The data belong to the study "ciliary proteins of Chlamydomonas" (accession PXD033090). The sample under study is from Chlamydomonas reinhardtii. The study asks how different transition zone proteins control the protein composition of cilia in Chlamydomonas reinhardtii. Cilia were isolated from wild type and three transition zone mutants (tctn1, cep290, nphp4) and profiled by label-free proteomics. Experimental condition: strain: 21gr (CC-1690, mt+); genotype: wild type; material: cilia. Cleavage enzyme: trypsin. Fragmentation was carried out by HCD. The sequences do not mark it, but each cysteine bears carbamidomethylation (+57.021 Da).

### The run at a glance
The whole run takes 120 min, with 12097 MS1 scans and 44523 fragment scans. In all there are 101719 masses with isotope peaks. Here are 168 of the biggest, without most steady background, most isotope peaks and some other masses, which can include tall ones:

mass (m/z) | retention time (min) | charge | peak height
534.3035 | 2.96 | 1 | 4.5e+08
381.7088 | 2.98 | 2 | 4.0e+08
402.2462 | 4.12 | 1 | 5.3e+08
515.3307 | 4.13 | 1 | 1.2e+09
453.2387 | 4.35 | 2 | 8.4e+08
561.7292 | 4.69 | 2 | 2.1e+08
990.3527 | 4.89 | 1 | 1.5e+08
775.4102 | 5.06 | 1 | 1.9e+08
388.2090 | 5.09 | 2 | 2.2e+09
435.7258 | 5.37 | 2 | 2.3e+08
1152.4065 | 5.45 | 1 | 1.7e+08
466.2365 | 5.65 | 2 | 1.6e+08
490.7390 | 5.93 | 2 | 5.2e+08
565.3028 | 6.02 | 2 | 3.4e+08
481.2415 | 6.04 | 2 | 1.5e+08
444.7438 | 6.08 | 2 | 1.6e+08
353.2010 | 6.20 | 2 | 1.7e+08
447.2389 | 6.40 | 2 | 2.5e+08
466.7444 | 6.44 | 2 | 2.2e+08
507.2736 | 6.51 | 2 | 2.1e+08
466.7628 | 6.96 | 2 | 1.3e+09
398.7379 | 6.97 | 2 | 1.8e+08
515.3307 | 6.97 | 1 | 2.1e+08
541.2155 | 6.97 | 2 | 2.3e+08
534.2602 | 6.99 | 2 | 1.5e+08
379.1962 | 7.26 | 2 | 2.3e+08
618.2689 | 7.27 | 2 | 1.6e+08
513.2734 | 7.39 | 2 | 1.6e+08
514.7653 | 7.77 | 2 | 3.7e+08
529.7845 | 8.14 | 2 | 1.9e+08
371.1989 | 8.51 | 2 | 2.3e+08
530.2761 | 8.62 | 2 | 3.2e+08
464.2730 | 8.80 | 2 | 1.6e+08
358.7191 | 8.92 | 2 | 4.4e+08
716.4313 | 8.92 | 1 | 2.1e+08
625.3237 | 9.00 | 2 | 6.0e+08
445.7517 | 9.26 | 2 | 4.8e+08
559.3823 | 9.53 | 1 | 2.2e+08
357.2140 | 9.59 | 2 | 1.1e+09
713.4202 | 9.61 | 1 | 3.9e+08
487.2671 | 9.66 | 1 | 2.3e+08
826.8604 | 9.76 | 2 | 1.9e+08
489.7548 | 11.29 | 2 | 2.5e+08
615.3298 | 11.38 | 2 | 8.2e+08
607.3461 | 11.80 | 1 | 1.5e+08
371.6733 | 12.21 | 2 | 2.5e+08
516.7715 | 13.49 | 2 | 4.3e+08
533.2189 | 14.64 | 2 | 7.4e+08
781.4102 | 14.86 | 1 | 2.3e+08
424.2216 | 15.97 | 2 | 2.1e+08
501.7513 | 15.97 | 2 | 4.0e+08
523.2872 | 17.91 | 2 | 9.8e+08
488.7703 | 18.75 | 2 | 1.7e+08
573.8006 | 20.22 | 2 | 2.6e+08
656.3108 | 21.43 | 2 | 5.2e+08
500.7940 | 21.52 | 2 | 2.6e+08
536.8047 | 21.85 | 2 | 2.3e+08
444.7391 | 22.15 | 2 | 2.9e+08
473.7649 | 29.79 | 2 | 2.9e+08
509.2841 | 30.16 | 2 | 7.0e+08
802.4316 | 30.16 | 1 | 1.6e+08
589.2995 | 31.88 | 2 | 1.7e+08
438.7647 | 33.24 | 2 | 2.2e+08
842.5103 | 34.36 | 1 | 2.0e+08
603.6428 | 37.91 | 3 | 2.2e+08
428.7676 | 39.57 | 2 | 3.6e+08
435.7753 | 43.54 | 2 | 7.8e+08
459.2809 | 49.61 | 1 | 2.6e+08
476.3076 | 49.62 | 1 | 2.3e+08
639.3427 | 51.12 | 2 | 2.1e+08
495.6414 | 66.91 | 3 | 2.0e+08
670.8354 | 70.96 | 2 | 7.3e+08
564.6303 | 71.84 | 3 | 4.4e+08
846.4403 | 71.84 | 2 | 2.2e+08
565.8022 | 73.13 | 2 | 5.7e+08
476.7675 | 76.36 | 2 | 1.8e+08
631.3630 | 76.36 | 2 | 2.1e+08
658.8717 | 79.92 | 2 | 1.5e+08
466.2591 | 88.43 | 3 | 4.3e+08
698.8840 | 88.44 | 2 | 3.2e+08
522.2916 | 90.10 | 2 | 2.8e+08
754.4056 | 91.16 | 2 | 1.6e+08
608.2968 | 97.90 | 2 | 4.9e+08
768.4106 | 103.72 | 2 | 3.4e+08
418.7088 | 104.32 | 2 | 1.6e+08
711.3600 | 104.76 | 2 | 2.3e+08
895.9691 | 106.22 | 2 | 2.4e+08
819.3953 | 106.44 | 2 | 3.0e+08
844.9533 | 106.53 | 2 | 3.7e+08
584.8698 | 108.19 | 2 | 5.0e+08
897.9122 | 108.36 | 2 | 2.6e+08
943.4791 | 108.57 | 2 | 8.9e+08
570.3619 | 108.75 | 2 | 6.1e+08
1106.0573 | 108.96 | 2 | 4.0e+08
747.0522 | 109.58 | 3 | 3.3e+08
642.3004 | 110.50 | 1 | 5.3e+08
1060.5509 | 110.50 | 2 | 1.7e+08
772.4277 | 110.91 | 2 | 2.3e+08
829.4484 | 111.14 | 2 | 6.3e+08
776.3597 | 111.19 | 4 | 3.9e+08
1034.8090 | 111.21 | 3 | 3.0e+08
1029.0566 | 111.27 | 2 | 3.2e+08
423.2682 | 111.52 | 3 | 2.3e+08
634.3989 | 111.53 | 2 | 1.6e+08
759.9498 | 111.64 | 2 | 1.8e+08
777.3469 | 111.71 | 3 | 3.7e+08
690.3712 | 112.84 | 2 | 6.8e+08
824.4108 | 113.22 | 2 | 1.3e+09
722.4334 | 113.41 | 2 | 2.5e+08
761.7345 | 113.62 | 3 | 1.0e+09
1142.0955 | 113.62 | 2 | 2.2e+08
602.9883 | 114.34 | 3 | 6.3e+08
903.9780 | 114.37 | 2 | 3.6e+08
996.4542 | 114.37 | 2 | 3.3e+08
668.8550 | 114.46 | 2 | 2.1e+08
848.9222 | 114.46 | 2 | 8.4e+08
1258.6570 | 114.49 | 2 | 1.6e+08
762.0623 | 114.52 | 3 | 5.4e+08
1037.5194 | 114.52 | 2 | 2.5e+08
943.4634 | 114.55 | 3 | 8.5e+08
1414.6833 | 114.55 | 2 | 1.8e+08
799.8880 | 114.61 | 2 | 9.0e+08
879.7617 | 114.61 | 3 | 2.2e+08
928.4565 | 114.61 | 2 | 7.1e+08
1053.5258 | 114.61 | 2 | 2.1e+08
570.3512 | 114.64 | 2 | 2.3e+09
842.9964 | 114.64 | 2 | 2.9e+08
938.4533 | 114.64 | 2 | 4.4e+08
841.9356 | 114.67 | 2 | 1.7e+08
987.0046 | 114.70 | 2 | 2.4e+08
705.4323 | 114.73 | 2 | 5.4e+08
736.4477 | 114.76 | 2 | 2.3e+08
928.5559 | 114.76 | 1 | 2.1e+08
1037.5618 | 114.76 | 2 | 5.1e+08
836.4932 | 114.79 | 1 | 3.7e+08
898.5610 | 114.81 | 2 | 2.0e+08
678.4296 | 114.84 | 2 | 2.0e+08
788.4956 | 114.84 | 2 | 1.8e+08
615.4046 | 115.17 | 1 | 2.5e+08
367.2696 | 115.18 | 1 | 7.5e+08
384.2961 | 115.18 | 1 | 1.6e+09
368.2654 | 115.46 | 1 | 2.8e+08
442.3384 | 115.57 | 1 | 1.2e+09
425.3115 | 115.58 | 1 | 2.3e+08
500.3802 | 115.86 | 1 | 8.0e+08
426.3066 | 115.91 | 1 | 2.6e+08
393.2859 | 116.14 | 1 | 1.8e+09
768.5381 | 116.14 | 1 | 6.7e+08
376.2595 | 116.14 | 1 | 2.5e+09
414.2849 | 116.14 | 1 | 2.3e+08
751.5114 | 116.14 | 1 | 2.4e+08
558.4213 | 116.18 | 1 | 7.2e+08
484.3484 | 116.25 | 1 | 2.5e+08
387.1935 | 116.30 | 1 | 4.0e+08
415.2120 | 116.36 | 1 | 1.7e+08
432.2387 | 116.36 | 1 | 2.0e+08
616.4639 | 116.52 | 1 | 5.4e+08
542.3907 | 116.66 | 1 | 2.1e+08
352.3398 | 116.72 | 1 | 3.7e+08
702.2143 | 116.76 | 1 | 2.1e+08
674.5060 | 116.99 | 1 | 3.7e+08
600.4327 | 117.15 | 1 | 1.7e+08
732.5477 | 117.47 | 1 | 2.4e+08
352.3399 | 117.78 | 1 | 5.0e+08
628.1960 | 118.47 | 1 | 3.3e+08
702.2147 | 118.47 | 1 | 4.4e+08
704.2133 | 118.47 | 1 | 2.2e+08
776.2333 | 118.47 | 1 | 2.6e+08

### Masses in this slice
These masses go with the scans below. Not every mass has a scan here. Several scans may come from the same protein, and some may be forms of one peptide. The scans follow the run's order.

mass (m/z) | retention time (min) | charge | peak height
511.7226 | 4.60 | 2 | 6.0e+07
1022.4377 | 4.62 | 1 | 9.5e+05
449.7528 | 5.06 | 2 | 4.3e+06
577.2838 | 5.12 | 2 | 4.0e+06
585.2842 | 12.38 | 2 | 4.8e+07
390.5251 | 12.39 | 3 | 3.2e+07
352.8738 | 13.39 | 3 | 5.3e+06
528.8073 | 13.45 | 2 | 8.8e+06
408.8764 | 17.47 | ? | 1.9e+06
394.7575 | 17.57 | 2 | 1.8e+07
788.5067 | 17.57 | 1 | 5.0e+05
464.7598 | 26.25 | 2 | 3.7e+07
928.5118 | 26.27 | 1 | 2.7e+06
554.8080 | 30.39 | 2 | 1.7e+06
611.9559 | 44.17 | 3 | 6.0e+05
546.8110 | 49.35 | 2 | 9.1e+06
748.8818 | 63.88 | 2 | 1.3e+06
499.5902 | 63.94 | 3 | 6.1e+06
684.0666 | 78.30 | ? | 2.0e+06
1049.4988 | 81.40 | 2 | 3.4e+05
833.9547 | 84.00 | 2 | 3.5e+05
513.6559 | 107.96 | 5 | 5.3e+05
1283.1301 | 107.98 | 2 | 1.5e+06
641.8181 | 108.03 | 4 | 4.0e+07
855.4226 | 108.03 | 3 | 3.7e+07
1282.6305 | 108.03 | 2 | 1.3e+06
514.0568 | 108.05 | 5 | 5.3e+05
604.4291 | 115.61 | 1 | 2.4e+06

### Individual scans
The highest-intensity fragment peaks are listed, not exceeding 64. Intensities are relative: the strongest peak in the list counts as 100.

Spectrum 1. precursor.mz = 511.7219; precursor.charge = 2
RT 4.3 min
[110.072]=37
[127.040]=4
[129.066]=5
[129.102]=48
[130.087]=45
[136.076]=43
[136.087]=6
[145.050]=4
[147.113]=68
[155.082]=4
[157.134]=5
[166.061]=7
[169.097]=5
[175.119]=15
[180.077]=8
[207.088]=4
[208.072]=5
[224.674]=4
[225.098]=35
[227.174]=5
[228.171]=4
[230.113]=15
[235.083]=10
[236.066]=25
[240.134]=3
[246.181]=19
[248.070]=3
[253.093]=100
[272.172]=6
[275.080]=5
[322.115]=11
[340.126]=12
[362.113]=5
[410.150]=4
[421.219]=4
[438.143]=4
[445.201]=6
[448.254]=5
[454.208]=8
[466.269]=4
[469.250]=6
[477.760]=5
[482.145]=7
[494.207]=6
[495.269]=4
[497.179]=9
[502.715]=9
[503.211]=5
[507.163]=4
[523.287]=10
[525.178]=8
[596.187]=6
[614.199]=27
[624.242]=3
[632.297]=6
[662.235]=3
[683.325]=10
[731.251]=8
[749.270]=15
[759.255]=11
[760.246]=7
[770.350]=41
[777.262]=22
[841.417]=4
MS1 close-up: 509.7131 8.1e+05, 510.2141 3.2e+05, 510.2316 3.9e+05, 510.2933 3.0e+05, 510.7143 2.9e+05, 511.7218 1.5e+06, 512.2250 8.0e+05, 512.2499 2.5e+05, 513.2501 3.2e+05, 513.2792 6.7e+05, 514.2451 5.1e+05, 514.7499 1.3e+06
Peptide call: DHSCGGYVK (99%)
Protein: Fungal lipase-type domain-containing protein (CHLRE_09g390615v5, A0A2K3DE56)
Fragment matches: 110.07: immonium H; 129.10: y1-H2O; 130.09: y1-NH3; 136.08: immonium Y; 147.11: y1; 225.10: a2; 228.17: y2-H2O; 235.08: b2-H2O; 246.18: y2; 248.07: int(SC); 253.09: b2; 275.08: int(CGG); 322.12: b3-H2O; 340.13: b3; 362.11: int(SCGG); 438.14: int(CGGY); 445.20: y8-H2O++; 448.25: y4-H2O; 454.21: y8++; 466.27: y4; 482.15: b4-H2O; 502.72: prec-H2O++; 503.21: prec-NH3++; 523.29: y5; 596.19: b6-H2O; 614.20: b6; 749.27: a7; 759.26: b7-H2O; 770.35: y7; 777.26: b7

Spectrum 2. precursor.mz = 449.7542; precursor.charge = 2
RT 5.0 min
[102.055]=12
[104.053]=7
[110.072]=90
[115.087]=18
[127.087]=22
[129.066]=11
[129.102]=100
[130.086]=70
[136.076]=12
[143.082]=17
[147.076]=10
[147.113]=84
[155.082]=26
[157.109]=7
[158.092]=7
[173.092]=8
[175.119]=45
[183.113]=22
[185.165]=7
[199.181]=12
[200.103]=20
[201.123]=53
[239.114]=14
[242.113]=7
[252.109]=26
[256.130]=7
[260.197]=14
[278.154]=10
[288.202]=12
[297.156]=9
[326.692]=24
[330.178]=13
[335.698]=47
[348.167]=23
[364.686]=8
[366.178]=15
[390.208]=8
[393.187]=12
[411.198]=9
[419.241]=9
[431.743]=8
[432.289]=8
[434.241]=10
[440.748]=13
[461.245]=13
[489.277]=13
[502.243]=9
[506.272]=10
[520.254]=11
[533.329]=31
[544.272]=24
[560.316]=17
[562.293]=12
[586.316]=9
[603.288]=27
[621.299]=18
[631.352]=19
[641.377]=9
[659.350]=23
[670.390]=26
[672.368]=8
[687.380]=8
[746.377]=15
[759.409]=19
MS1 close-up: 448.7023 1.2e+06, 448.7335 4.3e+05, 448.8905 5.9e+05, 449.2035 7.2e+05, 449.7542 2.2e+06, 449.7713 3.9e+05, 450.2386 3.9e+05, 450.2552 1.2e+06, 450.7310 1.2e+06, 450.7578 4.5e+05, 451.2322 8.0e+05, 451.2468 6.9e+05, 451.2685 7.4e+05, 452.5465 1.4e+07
Peptide call: EVHTATIK (99%)
Protein: Uncharacterized protein (CHLRE_12g508100v5, A8IK96)
Fragment matches: 102.06: a1; 110.07: immonium H; 129.10: y1-H2O; 130.09: y1-NH3; 147.11: y1; 155.08: int(TA-H2O); 173.09: int(TA); 201.12: a2; 239.11: int(HT); 260.20: y2; 326.69: y6-H2O++; 335.70: y6++; 348.17: b3-H2O; 366.18: b3; 411.20: int(HTAT); 440.75: prec-H2O++; 520.25: b5-H2O; 533.33: y5; 621.30: b6-H2O; 670.39: y6

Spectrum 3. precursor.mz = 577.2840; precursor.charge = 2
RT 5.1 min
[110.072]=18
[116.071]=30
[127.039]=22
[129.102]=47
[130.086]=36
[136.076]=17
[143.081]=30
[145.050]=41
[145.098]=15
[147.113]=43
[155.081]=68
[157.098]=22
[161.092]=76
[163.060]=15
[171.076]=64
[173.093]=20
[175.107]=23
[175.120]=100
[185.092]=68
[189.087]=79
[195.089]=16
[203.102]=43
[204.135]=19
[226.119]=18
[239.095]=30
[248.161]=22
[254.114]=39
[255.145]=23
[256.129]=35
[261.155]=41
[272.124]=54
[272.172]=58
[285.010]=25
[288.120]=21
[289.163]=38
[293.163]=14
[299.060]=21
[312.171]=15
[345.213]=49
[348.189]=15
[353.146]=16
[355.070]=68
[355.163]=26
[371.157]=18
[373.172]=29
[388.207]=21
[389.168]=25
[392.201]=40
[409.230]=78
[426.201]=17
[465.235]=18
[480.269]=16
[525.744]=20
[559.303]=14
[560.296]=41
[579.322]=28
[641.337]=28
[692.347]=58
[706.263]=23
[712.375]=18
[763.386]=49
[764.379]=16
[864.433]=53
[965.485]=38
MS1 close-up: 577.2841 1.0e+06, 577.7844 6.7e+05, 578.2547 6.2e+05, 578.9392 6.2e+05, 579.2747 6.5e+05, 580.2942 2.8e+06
Peptide call: TSTTADPAPHR (98%)
Protein: Uncharacterized protein (CHLRE_01g040400v5, A8HMI0)
Fragment matches: 110.07: immonium H; 161.09: a2; 171.08: b2-H2O; 175.12: y1; 189.09: b2; 272.12: b3-H2O; 288.12: int(TAD); 289.16: y5++; 355.16: int(ADPA); 373.17: b4-H2O; 389.17: int(TTAD); 392.20: y3-NH3; 409.23: y3; 480.27: y4; 560.30: y5-NH3; 692.35: y6; 763.39: y7; 864.43: y8; 965.49: y9

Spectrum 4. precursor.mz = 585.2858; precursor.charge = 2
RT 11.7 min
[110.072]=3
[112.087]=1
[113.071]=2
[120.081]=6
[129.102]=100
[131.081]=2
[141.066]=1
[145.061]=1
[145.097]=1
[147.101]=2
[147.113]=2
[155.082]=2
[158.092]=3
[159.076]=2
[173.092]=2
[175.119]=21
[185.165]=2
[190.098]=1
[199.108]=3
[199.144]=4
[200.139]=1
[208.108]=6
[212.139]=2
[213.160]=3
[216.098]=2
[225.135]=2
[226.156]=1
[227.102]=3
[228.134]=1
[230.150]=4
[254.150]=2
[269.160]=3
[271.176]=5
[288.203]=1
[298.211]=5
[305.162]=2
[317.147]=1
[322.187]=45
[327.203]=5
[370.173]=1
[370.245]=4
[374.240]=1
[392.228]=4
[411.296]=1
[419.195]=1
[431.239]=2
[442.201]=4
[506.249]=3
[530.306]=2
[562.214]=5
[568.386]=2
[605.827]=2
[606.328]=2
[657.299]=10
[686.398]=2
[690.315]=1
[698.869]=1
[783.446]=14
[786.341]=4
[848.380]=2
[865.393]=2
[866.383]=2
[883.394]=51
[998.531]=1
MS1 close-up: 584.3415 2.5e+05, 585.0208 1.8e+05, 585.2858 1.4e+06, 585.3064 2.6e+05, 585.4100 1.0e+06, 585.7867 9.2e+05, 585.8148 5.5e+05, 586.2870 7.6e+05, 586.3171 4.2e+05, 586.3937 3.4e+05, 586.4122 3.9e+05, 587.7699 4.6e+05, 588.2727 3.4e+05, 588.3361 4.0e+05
Peptide call: GTKPEGYDFR (99%)
Protein: Fungal lipase-type domain-containing protein (CHLRE_09g390615v5, A0A2K3DE56)
Fragment matches: 112.09: immonium R-NH3; 120.08: immonium F; 131.08: a2; 141.07: b2-H2O; 158.09: y1-NH3; 159.08: b2; 175.12: y1; 199.11: int(PE-CO); 212.14: int(TK-H2O); 226.16: int(KP); 227.10: int(PE); 230.15: int(TK); 269.16: b3-H2O; 305.16: y2-NH3; 322.19: y2; 327.20: int(TKP); 442.20: y7++; 506.25: y8++; 562.21: int(PEGYD); 657.30: y5; 786.34: y6; 848.38: b8; 883.39: y7

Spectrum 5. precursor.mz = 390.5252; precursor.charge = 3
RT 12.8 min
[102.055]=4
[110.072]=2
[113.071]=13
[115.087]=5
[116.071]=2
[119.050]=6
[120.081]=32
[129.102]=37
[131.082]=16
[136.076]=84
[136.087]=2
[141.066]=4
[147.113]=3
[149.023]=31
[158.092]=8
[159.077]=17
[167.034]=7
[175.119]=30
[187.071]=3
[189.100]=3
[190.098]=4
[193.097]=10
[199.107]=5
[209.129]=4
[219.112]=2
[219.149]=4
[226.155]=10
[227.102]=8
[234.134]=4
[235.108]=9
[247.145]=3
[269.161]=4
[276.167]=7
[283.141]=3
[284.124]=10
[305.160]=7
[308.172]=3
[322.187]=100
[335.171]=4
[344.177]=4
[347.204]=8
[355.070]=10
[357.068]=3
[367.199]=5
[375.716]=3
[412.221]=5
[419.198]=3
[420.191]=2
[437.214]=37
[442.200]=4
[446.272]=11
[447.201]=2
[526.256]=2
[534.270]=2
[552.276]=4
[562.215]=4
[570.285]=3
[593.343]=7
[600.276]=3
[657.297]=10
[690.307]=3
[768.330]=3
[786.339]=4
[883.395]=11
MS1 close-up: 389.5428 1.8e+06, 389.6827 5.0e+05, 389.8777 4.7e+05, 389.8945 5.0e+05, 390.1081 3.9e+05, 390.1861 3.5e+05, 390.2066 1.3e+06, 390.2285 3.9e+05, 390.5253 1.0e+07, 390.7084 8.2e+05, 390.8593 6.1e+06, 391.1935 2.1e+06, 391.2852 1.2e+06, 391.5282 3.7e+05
Same neutral mass as scan 4, in a different charge state. The peaks in common include that scan's b2, y1, y2, y5, y6, y7 and y7++.
Peptide call: GTKPEGYDFR (99%)
Protein: Fungal lipase-type domain-containing protein (CHLRE_09g390615v5, A0A2K3DE56)
Fragment matches: 102.06: immonium E; 120.08: immonium F; 131.08: a2; 136.08: immonium Y; 141.07: b2-H2O; 158.09: y1-NH3; 159.08: b2; 175.12: y1; 187.07: int(EG); 199.11: int(PE-CO); 219.11: y3++; 226.16: int(KP); 227.10: int(PE); 269.16: b3-H2O; 284.12: int(PEG); 305.16: y2-NH3; 322.19: y2; 367.20: b4-NH3; 412.22: int(KPEG); 420.19: y3-NH3; 437.21: y3; 442.20: y7++; 552.28: b6-H2O; 562.22: int(PEGYD); 570.29: b6; 600.28: y4; 657.30: y5; 768.33: y6-H2O; 786.34: y6; 883.40: y7

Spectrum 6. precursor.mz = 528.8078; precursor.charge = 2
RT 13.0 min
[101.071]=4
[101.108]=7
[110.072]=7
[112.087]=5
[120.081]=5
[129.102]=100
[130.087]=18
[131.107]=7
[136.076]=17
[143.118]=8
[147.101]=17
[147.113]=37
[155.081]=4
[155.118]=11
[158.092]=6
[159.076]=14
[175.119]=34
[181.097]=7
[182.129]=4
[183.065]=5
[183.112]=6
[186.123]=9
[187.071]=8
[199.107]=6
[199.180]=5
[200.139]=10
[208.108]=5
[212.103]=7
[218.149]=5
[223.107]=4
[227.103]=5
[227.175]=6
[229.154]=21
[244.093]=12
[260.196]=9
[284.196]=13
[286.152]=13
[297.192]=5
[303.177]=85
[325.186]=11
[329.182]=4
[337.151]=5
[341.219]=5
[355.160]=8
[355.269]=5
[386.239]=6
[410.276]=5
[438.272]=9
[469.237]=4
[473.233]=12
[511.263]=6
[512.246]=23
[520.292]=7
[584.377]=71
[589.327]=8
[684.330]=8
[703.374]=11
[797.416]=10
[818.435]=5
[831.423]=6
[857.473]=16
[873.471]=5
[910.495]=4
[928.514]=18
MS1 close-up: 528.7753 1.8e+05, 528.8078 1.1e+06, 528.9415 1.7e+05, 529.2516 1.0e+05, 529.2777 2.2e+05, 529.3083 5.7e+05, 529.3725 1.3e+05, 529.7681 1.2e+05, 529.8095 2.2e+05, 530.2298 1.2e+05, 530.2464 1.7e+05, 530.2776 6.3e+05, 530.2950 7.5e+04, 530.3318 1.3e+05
Peptide call: KAASDPGGLLK (99%)
Protein: Fungal lipase-type domain-containing protein (CHLRE_09g390615v5, A0A2K3DE56)
Fragment matches: 101.11: a1; 129.10: y1-H2O; 130.09: y1-NH3; 147.11: y1; 182.13: b2-H2O; 183.11: b2-NH3; 200.14: b2; 212.10: int(PGG); 260.20: y2; 284.20: int(GLL); 325.19: int(PGGL); 341.22: int(GGLL); 355.27: y3-H2O; 438.27: int(PGGLL); 473.23: b5; 520.29: prec-NH3++; 584.38: y6; 684.33: b8; 797.42: b9; 857.47: y9; 910.50: b10; 928.51: y10

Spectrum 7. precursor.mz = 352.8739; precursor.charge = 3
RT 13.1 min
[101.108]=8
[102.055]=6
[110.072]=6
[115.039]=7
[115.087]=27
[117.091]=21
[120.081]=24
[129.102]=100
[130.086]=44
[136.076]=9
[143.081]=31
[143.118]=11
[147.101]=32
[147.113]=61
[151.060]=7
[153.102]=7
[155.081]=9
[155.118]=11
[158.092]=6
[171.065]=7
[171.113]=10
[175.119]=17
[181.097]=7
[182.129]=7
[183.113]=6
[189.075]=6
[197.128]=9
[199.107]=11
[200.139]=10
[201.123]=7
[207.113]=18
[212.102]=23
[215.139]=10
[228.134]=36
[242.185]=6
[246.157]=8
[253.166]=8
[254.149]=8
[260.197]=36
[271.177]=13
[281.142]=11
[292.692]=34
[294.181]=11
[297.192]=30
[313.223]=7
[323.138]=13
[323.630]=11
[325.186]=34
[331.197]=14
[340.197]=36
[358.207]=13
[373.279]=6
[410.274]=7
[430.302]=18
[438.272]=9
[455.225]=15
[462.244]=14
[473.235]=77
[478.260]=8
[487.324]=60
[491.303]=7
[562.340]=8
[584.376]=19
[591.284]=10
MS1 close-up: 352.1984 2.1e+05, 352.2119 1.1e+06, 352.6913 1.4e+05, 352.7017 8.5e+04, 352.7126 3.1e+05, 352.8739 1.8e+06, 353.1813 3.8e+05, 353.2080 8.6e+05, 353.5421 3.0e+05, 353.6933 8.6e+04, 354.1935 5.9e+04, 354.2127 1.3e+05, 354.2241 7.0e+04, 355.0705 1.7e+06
The same neutral mass as scan 6, at another charge and at about the same time. The peaks in common include scan 6's b2, b5, y1, y2 and y6.
Peptide call: KAASDPGGLLK (99%)
Protein: Fungal lipase-type domain-containing protein (CHLRE_09g390615v5, A0A2K3DE56)
Fragment matches: 101.11: a1; 115.09: int(AA-CO); 129.10: y1-H2O; 130.09: y1-NH3; 143.08: int(AA); 143.12: int(GL-CO); 147.11: y1; 155.08: int(PG); 171.11: int(GL); 182.13: b2-H2O; 183.11: b2-NH3; 200.14: b2; 212.10: int(PGG); 228.13: int(GGL); 242.19: y2-H2O; 253.17: b3-H2O; 254.15: b3-NH3; 260.20: y2; 271.18: b3; 292.69: y6++; 325.19: int(PGGL); 340.20: b4-H2O; 358.21: b4; 373.28: y3; 430.30: y4; 438.27: int(PGGLL); 455.23: b5-H2O; 473.24: b5; 487.32: y5; 584.38: y6

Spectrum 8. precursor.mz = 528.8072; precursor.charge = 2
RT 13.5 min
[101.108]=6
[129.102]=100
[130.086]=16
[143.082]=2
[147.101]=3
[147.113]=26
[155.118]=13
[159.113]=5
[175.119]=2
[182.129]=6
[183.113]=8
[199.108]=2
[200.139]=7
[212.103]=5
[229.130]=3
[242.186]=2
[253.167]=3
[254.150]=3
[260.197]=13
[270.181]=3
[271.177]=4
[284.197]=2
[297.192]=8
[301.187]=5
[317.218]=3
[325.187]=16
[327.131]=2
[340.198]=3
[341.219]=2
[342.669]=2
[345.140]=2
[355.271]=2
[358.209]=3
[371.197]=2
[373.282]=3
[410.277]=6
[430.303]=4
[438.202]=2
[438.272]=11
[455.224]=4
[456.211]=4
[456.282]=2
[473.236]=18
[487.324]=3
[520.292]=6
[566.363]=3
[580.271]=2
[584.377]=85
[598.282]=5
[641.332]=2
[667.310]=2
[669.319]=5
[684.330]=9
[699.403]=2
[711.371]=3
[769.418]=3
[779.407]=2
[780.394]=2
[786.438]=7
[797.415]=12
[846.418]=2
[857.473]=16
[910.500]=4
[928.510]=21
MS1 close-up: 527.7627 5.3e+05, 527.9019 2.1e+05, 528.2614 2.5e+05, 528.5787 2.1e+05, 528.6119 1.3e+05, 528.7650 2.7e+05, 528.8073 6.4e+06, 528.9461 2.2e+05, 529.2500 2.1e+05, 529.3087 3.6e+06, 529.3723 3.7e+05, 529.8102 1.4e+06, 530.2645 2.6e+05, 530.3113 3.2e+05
Same neutral mass as scan 7, at another charge and at about the same time. The peaks in common include that scan's b4, b5, y1, y2, y3, y4, y5 and y6.
Peptide call: KAASDPGGLLK (99%)
Protein: Fungal lipase-type domain-containing protein (CHLRE_09g390615v5, A0A2K3DE56)
Fragment matches: 101.11: a1; 129.10: y1-H2O; 130.09: y1-NH3; 143.08: int(AA); 147.11: y1; 182.13: b2-H2O; 183.11: b2-NH3; 200.14: b2; 212.10: int(PGG); 242.19: y2-H2O; 253.17: b3-H2O; 254.15: b3-NH3; 260.20: y2; 271.18: b3; 284.20: int(GLL); 325.19: int(PGGL); 327.13: int(DPGG); 340.20: b4-H2O; 341.22: int(GGLL); 342.67: b8++; 345.14: int(AASD); 355.27: y3-H2O; 358.21: b4; 373.28: y3; 430.30: y4; 438.27: int(PGGLL); 455.22: b5-H2O; 456.21: b5-NH3; 473.24: b5; 487.32: y5; 520.29: prec-NH3++; 584.38: y6; 667.31: b8-NH3; 684.33: b8; 699.40: y7; 769.42: a9; 779.41: b9-H2O; 780.39: b9-NH3; 786.44: y8; 797.42: b9; 857.47: y9; 910.50: b10; 928.51: y10

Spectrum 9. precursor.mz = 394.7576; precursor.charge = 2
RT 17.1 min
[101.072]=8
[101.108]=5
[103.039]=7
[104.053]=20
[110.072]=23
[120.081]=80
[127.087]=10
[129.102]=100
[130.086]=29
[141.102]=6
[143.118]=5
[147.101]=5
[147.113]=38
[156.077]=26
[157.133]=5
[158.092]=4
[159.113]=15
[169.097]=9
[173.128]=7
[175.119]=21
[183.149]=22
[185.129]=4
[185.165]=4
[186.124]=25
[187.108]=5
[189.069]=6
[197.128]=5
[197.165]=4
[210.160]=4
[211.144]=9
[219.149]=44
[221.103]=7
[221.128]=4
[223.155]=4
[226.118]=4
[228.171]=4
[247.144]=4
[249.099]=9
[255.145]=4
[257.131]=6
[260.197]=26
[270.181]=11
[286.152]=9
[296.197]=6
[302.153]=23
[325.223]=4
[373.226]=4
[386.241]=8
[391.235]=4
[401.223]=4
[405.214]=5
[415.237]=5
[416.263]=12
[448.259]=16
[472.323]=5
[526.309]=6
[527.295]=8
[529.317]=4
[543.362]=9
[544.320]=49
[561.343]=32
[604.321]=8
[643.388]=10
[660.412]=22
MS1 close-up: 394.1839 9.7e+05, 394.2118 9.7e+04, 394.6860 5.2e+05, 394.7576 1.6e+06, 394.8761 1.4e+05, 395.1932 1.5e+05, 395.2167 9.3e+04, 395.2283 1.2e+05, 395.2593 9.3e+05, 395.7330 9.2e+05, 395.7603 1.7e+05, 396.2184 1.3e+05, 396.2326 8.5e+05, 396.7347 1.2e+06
Peptide call: KVLGMLK (99%)
Protein: Fungal lipase-type domain-containing protein (CHLRE_09g390615v5, A0A2K3DE56)
Fragment matches: 101.11: a1; 104.05: immonium M; 129.10: y1-H2O; 130.09: y1-NH3; 147.11: y1; 210.16: b2-H2O; 211.14: b2-NH3; 228.17: b2; 260.20: y2; 270.18: int(VLG); 302.15: int(LGM); 373.23: y3-H2O; 386.24: prec-NH3++; 391.24: y3; 401.22: int(VLGM); 415.24: int(LGML); 448.26: y4; 529.32: b5; 544.32: y5-NH3; 561.34: y5; 643.39: y6-NH3; 660.41: y6

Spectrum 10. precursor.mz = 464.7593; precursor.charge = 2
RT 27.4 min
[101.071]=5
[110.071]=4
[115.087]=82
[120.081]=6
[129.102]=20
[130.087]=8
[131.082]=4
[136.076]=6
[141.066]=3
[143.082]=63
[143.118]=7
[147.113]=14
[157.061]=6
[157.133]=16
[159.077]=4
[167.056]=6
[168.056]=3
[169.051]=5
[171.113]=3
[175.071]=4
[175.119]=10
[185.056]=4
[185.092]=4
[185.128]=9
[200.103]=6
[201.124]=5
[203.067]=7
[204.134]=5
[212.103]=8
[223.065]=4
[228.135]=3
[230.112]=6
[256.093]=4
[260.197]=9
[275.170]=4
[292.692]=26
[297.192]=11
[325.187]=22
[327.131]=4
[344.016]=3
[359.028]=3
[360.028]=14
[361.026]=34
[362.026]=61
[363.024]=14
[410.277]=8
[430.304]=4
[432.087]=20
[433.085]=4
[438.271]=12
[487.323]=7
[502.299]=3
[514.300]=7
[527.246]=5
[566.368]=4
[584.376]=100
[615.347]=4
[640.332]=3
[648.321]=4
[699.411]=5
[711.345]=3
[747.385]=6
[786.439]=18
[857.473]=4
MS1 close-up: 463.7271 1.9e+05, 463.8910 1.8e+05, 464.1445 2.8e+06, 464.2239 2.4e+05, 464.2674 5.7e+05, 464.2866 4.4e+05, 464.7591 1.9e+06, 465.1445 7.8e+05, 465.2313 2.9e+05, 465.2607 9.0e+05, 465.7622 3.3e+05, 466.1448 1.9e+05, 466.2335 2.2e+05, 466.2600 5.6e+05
Relative to scan 8, this peptide measures about 128.10 Da lighter. Recurring here: scan 8's y1, y2, y4, y5, y6, y8 and y9. Shifted by that mass: scan 8's b3 to 143.08 (b2 here), b4 to 230.11 (b3 here).
Peptide call: AASDPGGLLK (99%)
Protein: Fungal lipase-type domain-containing protein (CHLRE_09g390615v5, A0A2K3DE56)
Fragment matches: 115.09: a2; 129.10: y1-H2O; 130.09: y1-NH3; 131.08: int(AS-CO); 141.07: int(AS-H2O); 143.08: b2; 143.12: int(GL-CO); 147.11: y1; 159.08: int(AS); 171.11: int(GL); 175.07: int(SD-CO); 185.06: int(SD-H2O); 203.07: int(SD); 212.10: b3-H2O; 228.14: int(GGL); 230.11: b3; 260.20: y2; 292.69: y6++; 325.19: int(PGGL); 327.13: b4-H2O; 430.30: y4; 438.27: int(PGGLL); 487.32: y5; 584.38: y6; 786.44: y8; 857.47: y9

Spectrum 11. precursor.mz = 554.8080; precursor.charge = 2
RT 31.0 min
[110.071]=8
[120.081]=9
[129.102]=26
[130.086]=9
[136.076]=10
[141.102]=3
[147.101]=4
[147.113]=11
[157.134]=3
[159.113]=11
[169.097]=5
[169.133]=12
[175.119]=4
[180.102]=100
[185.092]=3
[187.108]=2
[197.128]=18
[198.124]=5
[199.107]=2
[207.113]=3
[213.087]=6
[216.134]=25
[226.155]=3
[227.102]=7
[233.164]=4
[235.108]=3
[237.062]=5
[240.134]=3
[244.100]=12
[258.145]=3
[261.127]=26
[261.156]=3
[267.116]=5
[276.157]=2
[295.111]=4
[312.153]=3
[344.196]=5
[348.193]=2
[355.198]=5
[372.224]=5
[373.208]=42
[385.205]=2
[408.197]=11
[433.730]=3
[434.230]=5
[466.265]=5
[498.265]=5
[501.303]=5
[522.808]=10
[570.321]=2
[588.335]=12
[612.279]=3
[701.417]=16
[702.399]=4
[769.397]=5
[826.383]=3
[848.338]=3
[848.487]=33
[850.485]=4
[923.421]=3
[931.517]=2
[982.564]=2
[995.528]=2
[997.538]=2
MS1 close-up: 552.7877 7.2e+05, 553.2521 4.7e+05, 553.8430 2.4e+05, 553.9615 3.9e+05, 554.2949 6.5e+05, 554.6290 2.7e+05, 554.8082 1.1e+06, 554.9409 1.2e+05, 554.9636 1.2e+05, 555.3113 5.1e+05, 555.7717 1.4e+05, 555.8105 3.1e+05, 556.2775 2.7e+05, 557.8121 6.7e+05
Peptide call: LM[+15.9949]FLSKPEK (99%)
Protein: Fungal lipase-type domain-containing protein (CHLRE_09g390615v5, A0A2K3DE56)
Fragment matches: 120.08: immonium F; 129.10: y1-H2O; 130.09: y1-NH3; 147.11: y1; 197.13: b2-CH4SO; 258.15: y2-H2O; 261.13: b2; 276.16: y2; 344.20: b3-CH4SO; 348.19: int(FLS); 355.20: y3-H2O; 373.21: y3; 408.20: b3; 466.27: y8-CH4SO++; 498.27: y8++; 501.30: y4; 522.81: prec-CH4SO++; 570.32: y5-H2O; 588.34: y5; 701.42: y6; 848.49: y7; 995.53: y8

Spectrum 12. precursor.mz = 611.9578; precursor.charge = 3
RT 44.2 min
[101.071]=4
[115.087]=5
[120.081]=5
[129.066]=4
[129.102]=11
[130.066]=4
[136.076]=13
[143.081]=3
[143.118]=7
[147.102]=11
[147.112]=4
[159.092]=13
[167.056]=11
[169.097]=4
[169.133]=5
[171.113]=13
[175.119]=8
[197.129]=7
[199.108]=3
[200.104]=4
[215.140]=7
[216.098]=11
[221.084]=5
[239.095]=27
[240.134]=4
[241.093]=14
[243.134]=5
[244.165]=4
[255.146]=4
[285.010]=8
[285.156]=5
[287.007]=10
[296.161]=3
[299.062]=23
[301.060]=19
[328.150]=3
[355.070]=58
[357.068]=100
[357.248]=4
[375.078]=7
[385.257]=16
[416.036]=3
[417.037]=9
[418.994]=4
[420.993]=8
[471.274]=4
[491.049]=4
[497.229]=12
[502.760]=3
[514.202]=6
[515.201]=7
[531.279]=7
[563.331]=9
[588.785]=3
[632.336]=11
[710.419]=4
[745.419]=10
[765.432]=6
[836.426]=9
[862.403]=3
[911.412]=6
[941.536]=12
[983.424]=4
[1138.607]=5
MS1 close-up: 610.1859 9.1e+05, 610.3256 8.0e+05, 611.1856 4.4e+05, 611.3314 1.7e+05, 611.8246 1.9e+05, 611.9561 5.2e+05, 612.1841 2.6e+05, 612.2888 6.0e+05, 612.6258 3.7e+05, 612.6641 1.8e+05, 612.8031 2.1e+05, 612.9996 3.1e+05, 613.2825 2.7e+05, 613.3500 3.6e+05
Peptide call: TNWAANN[+0.9840]GPAGTDYRPK (65%)
Protein: Uncharacterized protein (CHLRE_12g508100v5, A8IK96), if the peptide is right
Fragment matches: 129.10: y1-H2O; 136.08: immonium Y; 147.11: y1; 159.09: immonium W; 216.10: b2; 244.17: y2; 502.76: y9++; 531.28: y10++; 563.33: y4; 588.79: y11++; 836.43: y7

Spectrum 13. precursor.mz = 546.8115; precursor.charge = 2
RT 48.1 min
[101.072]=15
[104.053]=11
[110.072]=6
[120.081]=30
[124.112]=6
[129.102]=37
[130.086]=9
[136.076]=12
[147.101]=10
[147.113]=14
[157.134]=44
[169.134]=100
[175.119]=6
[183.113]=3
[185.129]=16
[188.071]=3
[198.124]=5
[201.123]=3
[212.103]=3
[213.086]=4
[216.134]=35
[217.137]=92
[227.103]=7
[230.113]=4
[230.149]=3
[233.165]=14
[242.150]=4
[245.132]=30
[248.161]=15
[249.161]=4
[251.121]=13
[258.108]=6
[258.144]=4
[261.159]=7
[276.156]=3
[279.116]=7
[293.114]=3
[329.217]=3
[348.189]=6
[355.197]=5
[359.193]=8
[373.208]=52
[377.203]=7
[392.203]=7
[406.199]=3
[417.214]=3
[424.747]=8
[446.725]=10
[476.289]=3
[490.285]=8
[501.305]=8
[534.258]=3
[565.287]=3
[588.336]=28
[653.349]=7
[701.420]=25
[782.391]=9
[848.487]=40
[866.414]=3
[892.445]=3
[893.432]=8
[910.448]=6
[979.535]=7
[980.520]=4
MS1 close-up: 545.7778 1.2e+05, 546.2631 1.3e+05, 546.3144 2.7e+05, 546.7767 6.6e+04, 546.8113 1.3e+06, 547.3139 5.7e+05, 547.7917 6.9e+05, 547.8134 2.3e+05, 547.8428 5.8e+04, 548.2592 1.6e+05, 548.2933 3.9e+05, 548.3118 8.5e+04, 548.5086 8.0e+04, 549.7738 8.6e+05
Against scan 11, the neutral mass is about 15.99 Da lighter. Recurring here: scan 11's y1, y2, y3, y4, y5, y6 and y7. Shifted by that mass: scan 11's b2 to 245.13, b3 to 392.20, y8 to 979.54.
Peptide call: LMFLSKPEK (99%)
Protein: Fungal lipase-type domain-containing protein (CHLRE_09g390615v5, A0A2K3DE56)
Fragment matches: 104.05: immonium M; 120.08: immonium F; 129.10: y1-H2O; 130.09: y1-NH3; 147.11: y1; 183.11: int(LS-H2O); 198.12: int(SK-H2O); 201.12: int(LS); 216.13: int(SK); 217.14: a2; 227.10: int(PE); 233.17: int(FL-CO); 242.15: y4-H2O++; 245.13: b2; 251.12: int(MF-CO); 258.14: y2-H2O; 261.16: int(FL); 276.16: y2; 279.12: int(MF); 329.22: int(LSK); 348.19: int(FLS); 355.20: y3-H2O; 373.21: y3; 392.20: b3; 424.75: y7++; 476.29: int(FLSK); 501.31: y4; 588.34: y5; 701.42: y6; 848.49: y7; 979.54: y8
Probable second peptide in the scan: ALQEYLETK, charge 2, m/z 547.79; its peaks: 185.13: b2; 248.16: y2; 377.20: y3; 490.29: y4; 653.35: y5; 782.39: y6; 910.45: y7

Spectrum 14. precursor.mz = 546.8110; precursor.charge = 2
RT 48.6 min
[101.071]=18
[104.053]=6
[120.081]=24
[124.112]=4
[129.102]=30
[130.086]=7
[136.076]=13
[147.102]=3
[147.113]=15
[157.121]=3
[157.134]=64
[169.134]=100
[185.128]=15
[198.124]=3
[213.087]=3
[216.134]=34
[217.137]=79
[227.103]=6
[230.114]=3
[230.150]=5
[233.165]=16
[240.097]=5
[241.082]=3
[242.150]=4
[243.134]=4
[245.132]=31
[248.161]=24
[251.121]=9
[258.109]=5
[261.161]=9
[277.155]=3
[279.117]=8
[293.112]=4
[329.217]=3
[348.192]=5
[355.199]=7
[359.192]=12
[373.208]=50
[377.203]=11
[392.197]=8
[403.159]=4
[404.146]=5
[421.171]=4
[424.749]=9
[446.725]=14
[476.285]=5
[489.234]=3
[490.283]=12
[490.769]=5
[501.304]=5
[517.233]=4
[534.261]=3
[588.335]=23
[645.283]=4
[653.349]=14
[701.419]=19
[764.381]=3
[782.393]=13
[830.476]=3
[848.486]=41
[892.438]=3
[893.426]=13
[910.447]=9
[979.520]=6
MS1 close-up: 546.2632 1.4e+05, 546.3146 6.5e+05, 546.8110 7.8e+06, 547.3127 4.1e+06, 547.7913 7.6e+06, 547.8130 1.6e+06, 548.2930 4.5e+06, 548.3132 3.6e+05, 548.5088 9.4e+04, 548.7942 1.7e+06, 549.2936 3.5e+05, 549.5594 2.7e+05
Same precursor as scan 13. The peaks in common include that scan's y1, y3, y4, y5, y6, y7, y7++ and y8.
Peptide call: LMFLSKPEK (99%)
Protein: Fungal lipase-type domain-containing protein (CHLRE_09g390615v5, A0A2K3DE56)
Fragment matches: 104.05: immonium M; 120.08: immonium F; 129.10: y1-H2O; 130.09: y1-NH3; 147.11: y1; 217.14: a2; 242.15: y4-H2O++; 245.13: b2; 329.22: int(LSK); 348.19: int(FLS); 355.20: y3-H2O; 373.21: y3; 392.20: b3; 424.75: y7++; 476.29: int(FLSK); 501.30: y4; 588.34: y5; 701.42: y6; 830.48: y7-H2O; 848.49: y7; 979.52: y8
Probable second peptide in the scan: ALQEYLETK, charge 2, m/z 547.79; its peaks: 185.13: b2; 248.16: y2; 377.20: y3; 653.35: y5; 782.39: y6; 910.45: y7

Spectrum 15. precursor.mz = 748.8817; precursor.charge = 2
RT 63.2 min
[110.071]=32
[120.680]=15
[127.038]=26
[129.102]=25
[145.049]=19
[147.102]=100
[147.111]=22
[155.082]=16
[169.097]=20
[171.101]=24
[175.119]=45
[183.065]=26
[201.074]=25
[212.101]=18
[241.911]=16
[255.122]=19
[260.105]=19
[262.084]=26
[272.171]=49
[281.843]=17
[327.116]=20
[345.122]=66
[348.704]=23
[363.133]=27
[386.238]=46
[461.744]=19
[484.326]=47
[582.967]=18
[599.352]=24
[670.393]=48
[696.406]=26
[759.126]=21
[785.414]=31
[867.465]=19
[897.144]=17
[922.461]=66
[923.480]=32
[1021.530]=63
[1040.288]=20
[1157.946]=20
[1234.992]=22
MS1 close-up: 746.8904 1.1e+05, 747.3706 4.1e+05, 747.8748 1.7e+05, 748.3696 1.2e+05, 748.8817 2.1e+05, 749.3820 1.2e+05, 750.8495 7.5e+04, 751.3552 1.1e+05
Peptide call: CTTIVHDADLVPR (99%)
Protein: Fungal lipase-type domain-containing protein (CHLRE_09g390615v5, A0A2K3DE56)
Fragment matches: 110.07: immonium H; 175.12: y1; 262.08: b2; 272.17: y2; 345.12: b3-H2O; 363.13: b3; 461.74: y8++; 484.33: y4; 599.35: y5; 670.39: y6; 785.41: y7; 922.46: y8; 1021.53: y9

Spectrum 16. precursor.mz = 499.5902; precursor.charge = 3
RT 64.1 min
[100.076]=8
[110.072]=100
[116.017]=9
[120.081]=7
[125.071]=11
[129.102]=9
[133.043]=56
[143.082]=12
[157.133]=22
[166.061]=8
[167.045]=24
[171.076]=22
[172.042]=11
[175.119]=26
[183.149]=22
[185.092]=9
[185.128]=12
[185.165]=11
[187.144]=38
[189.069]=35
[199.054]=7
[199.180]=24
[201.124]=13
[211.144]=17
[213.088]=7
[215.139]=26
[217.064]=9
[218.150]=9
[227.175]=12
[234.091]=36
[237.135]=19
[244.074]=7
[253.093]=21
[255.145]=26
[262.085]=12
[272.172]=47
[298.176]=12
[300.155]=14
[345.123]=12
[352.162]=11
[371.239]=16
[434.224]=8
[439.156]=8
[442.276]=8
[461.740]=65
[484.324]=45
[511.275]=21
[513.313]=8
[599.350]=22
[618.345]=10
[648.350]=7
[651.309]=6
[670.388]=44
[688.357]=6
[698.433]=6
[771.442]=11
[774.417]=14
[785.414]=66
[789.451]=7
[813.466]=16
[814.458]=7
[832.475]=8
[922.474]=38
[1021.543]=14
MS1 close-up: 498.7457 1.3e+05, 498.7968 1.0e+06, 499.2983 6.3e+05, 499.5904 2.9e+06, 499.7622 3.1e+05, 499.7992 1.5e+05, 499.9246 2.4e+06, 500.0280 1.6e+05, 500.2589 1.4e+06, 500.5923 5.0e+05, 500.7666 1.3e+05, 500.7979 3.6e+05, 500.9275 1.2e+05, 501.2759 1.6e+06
The same neutral mass as scan 15, in a different charge state. The peaks in common include scan 15's y2, y4, y5, y6, y7, y8, y8++ and y9.
Peptide call: CTTIVHDADLVPR (99%)
Protein: Fungal lipase-type domain-containing protein (CHLRE_09g390615v5, A0A2K3DE56)
Fragment matches: 110.07: immonium H; 133.04: a1; 175.12: y1; 187.14: int(TI-CO); 215.14: int(TI); 234.09: a2; 237.14: int(VH); 244.07: b2-H2O; 253.09: int(HD); 255.15: y2-NH3; 262.09: b2; 272.17: y2; 300.16: int(ADL); 345.12: b3-H2O; 352.16: int(VHD); 371.24: y3; 439.16: int(HDAD); 461.74: y8++; 484.32: y4; 511.28: y9++; 599.35: y5; 618.35: y11++; 670.39: y6; 785.41: y7; 922.47: y8; 1021.54: y9

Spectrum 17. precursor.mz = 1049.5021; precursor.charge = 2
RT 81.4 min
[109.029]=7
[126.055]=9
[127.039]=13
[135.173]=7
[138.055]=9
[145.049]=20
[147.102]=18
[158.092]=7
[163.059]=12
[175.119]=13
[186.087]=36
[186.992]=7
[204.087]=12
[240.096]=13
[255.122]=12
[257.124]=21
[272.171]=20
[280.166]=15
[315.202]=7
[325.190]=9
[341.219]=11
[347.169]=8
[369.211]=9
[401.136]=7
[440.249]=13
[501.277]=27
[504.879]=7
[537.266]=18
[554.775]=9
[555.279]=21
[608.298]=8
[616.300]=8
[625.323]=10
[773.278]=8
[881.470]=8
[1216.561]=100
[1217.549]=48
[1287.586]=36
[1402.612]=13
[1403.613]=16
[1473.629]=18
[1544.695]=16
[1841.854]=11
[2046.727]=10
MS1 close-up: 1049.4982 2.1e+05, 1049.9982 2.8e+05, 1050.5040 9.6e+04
Peptide call: NAAPSLAADAPGPGEYDTQPR (99%)
Protein: Uncharacterized protein (CHLRE_12g508100v5, A8IK96)
Fragment matches: 158.09: a2; 175.12: y1; 186.09: b2; 240.10: b3-NH3; 257.12: b3; 272.17: y2; 369.21: int(APSL); 440.25: int(PSLAA); 501.28: y4; 537.27: b6-NH3; 555.28: int(PSLAAD); 608.30: b7-NH3; 616.30: y5; 625.32: b7; 1216.56: y11; 1287.59: y12; 1402.61: y13; 1403.61: y13 M+1; 1544.70: y15; 1841.85: y18

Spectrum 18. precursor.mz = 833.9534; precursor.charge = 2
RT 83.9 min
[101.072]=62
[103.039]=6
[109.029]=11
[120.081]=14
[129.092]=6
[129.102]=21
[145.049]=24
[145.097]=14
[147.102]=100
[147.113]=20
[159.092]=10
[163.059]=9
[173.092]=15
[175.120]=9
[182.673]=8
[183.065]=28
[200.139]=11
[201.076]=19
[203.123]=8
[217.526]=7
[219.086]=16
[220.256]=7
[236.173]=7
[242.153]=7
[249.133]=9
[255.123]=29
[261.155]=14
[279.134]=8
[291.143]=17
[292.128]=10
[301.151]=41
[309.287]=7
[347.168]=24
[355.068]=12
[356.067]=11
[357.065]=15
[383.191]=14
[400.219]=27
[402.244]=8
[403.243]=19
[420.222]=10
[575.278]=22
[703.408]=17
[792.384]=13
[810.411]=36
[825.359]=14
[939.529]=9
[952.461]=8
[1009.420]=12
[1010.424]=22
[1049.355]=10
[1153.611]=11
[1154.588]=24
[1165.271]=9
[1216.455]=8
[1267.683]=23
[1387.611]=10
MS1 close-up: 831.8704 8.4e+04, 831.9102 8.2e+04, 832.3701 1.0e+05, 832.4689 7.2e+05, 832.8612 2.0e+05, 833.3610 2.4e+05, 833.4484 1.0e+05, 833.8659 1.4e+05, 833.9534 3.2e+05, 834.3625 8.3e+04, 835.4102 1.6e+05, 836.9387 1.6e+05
Peptide call: TAQVLTNKPAFSFGGK selected as M+1 (65%); else TAQVLTN[+0.9840]KPAFSFGGK (25%)
Deamidation and a 13C precursor both add about 1 Da.
Protein: Uncharacterized protein (CHLRE_12g508100v5, A8IK96)
Fragment matches (first sequence): 101.07: immonium Q; 120.08: immonium F; 129.10: y1-H2O; 145.10: a2; 147.11: y1; 173.09: b2; 261.16: y3; 292.13: int(SFG); 301.15: b3; 383.19: b4-NH3; 400.22: b4; 810.41: y8; 1153.61: y11

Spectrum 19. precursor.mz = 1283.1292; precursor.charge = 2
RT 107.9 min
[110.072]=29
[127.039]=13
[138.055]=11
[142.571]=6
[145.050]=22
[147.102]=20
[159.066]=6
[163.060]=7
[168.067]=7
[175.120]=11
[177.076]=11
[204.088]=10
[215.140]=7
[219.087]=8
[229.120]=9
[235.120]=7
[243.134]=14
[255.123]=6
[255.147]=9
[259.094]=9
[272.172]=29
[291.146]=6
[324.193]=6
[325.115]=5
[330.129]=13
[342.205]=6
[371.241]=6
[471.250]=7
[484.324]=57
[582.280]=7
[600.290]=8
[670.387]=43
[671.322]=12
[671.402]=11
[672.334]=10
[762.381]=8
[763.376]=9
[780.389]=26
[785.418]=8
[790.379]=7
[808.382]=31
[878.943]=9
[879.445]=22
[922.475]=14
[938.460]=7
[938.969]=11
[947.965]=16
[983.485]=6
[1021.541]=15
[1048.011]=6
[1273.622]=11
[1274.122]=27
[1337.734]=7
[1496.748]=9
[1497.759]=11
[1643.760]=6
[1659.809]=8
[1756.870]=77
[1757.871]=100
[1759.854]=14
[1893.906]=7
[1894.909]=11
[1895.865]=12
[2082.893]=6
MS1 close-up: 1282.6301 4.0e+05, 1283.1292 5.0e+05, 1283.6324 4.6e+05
Peptide call: ELVEEAHPYCTTIVHDADLVPR selected as M+1 (99%)
Protein: Fungal lipase-type domain-containing protein (CHLRE_09g390615v5, A0A2K3DE56)
Fragment matches: 110.07: immonium H; 175.12: y1; 215.14: a2; 229.12: int(VE); 235.12: int(HP); 243.13: b2; 255.15: y2-NH3; 259.09: int(EE); 272.17: y2; 324.19: b3-H2O; 330.13: int(EEA); 342.21: b3; 371.24: y3; 471.25: b4; 484.32: y4; 582.28: b5-H2O; 600.29: b5; 670.39: y6; 671.32: b6; 780.39: a7; 785.42: y7; 790.38: b7-H2O; 808.38: b7; 878.94: y15++; 879.45: y15++ M+1; 922.48: y8; 938.46: y16-H2O++; 938.97: y16-NH3++; 1021.54: y9; 1273.62: prec-H2O++; 1274.12: prec-NH3++; 1496.75: y13; 1497.76: y13 M+1; 1659.81: y14; 1756.87: y15; 1757.87: y15 M+1; 1893.91: y16; 1894.91: y16 M+1

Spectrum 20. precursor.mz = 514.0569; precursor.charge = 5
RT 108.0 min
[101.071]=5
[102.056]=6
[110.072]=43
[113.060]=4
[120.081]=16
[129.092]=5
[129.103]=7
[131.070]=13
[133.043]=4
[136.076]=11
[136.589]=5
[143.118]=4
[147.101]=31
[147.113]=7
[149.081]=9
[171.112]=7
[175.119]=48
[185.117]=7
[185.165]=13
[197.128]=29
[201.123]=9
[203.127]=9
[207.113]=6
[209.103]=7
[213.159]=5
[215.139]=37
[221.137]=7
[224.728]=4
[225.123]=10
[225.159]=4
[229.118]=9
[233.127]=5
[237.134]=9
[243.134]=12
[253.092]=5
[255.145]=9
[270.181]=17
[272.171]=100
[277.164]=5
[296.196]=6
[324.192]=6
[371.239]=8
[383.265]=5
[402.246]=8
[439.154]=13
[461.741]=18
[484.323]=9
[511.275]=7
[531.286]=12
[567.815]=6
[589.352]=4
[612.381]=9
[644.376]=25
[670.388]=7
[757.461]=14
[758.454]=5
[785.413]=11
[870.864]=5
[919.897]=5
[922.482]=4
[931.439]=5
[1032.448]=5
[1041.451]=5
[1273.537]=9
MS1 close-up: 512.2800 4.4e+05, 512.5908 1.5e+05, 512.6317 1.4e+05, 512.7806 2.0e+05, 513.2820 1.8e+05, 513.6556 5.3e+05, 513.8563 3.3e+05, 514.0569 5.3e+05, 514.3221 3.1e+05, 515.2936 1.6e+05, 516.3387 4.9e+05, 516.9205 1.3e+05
Peptide call: ELVEEAHPYCTTIVHDADLVPR selected as M+2 (90%)
Protein: Fungal lipase-type domain-containing protein (CHLRE_09g390615v5, A0A2K3DE56)
Fragment matches: 102.06: a1; 110.07: immonium H; 133.04: immonium C(cam); 136.08: immonium Y; 136.59: y2++; 175.12: y1; 185.17: int(LV-CO); 197.13: int(VP); 201.12: int(VE-CO); 209.10: int(AH); 213.16: int(LV); 215.14: a2; 225.12: b2-H2O; 229.12: int(VE); 237.13: int(VH); 243.13: b2; 253.09: int(HD); 255.15: y2-NH3; 272.17: y2; 324.19: b3-H2O; 371.24: y3; 439.15: int(HDAD); 461.74: y8++; 484.32: y4; 511.28: y9++; 567.82: y10++; 670.39: y6; 785.41: y7; 922.48: y8

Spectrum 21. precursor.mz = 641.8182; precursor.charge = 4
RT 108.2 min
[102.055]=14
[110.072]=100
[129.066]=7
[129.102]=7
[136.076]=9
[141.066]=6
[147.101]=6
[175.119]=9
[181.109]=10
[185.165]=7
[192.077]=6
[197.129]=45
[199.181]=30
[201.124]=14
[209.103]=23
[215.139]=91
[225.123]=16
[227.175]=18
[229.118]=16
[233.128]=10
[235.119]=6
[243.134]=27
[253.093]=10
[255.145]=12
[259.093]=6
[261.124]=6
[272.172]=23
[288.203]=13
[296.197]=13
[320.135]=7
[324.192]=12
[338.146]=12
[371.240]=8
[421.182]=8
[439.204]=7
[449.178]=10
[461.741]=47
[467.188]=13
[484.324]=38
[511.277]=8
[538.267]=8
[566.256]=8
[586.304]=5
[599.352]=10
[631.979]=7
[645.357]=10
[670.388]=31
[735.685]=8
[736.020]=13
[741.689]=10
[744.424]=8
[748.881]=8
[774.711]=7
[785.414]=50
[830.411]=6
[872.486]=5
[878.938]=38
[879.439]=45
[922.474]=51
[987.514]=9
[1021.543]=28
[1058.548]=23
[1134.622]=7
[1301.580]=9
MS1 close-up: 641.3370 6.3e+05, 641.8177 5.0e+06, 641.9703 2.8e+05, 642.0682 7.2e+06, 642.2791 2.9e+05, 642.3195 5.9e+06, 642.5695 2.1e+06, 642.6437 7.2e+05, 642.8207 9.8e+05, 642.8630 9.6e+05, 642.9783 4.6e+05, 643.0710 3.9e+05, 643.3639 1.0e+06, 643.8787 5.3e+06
Against scan 15, this peptide measures about 1067.49 Da heavier. Recurring here: that scan's y2, y4, y5, y6, y7, y8, y8++ and y9.
Peptide call: ELVEEAHPYCTTIVHDADLVPR (99%)
Protein: Fungal lipase-type domain-containing protein (CHLRE_09g390615v5, A0A2K3DE56)
Fragment matches: 102.06: a1; 110.07: immonium H; 136.08: immonium Y; 175.12: y1; 181.11: int(AH-CO); 197.13: int(VP); 201.12: int(VE-CO); 209.10: int(AH); 215.14: a2; 225.12: b2-H2O; 229.12: int(VE); 233.13: int(PY-CO); 235.12: int(HP); 243.13: b2; 253.09: int(HD); 255.15: y2-NH3; 259.09: int(EE); 261.12: int(PY); 272.17: y2; 320.14: int(EAH-H2O); 324.19: b3-H2O; 338.15: int(EAH); 371.24: y3; 461.74: y8++; 467.19: int(EEAH); 484.32: y4; 511.28: y9++; 599.35: y5; 631.98: y16+++; 670.39: y6; 741.69: y19+++; 748.88: y13++; 774.71: y20+++; 785.41: y7; 830.41: y14++; 878.94: y15++; 879.44: y15++ M+1; 922.47: y8; 1021.54: y9; 1134.62: y10

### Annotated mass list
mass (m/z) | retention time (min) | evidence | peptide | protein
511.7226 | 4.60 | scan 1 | DHSCGGYVK | Fungal lipase-type domain-containing protein (A0A2K3DE56)
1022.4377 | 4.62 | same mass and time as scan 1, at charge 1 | DHSCGGYVK | Fungal lipase-type domain-containing protein (A0A2K3DE56)
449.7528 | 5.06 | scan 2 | EVHTATIK | Uncharacterized protein (A8IK96)
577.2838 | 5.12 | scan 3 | TSTTADPAPHR | Uncharacterized protein (A8HMI0)
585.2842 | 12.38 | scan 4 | GTKPEGYDFR | Fungal lipase-type domain-containing protein (A0A2K3DE56)
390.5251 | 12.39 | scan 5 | GTKPEGYDFR | Fungal lipase-type domain-containing protein (A0A2K3DE56)
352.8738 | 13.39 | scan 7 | KAASDPGGLLK | Fungal lipase-type domain-containing protein (A0A2K3DE56)
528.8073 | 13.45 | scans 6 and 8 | KAASDPGGLLK | Fungal lipase-type domain-containing protein (A0A2K3DE56)
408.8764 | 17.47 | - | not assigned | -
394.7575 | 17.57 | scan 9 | KVLGMLK | Fungal lipase-type domain-containing protein (A0A2K3DE56)
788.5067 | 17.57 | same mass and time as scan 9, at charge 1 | KVLGMLK | Fungal lipase-type domain-containing protein (A0A2K3DE56)
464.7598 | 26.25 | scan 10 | AASDPGGLLK | Fungal lipase-type domain-containing protein (A0A2K3DE56)
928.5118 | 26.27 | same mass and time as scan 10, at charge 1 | AASDPGGLLK | Fungal lipase-type domain-containing protein (A0A2K3DE56)
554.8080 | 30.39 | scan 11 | LM[+15.9949]FLSKPEK | Fungal lipase-type domain-containing protein (A0A2K3DE56)
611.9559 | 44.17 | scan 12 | TNWAANN[+0.9840]GPAGTDYRPK (uncertain) | Uncharacterized protein (A8IK96), if the peptide is right
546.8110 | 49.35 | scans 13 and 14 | LMFLSKPEK | Fungal lipase-type domain-containing protein (A0A2K3DE56)
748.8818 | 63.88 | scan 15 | CTTIVHDADLVPR | Fungal lipase-type domain-containing protein (A0A2K3DE56)
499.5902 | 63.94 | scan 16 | CTTIVHDADLVPR | Fungal lipase-type domain-containing protein (A0A2K3DE56)
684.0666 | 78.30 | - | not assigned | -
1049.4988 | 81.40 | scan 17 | NAAPSLAADAPGPGEYDTQPR | Uncharacterized protein (A8IK96)
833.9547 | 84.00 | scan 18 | TAQVLTNKPAFSFGGK selected as M+1 (uncertain) | Uncharacterized protein (A8IK96)
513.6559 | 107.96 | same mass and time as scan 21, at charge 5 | ELVEEAHPYCTTIVHDADLVPR | Fungal lipase-type domain-containing protein (A0A2K3DE56)
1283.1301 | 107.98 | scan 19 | ELVEEAHPYCTTIVHDADLVPR selected as M+1 | Fungal lipase-type domain-containing protein (A0A2K3DE56)
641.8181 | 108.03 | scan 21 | ELVEEAHPYCTTIVHDADLVPR | Fungal lipase-type domain-containing protein (A0A2K3DE56)
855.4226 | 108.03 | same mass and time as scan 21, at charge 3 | ELVEEAHPYCTTIVHDADLVPR | Fungal lipase-type domain-containing protein (A0A2K3DE56)
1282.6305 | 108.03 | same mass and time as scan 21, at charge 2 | ELVEEAHPYCTTIVHDADLVPR | Fungal lipase-type domain-containing protein (A0A2K3DE56)
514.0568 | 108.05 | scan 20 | ELVEEAHPYCTTIVHDADLVPR selected as M+2 | Fungal lipase-type domain-containing protein (A0A2K3DE56)
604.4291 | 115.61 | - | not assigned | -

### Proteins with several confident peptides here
- Scans 1, 4, 5, 6, 7, 8, 9, 10, 11, 13, 14, 15, 16, 19, 20 and 21: 8 peptides of Fungal lipase-type domain-containing protein (CHLRE_09g390615v5, A0A2K3DE56). These scans cover residues 314-335, 368-395, 426-434 and 462-470 of its 483 residues.
- Scans 2, 17 and 18: 3 peptides of Uncharacterized protein (CHLRE_12g508100v5, A8IK96). These scans cover residues 79-94, 155-162 and 165-185 of its 463 residues. Scan 12 may belong here too.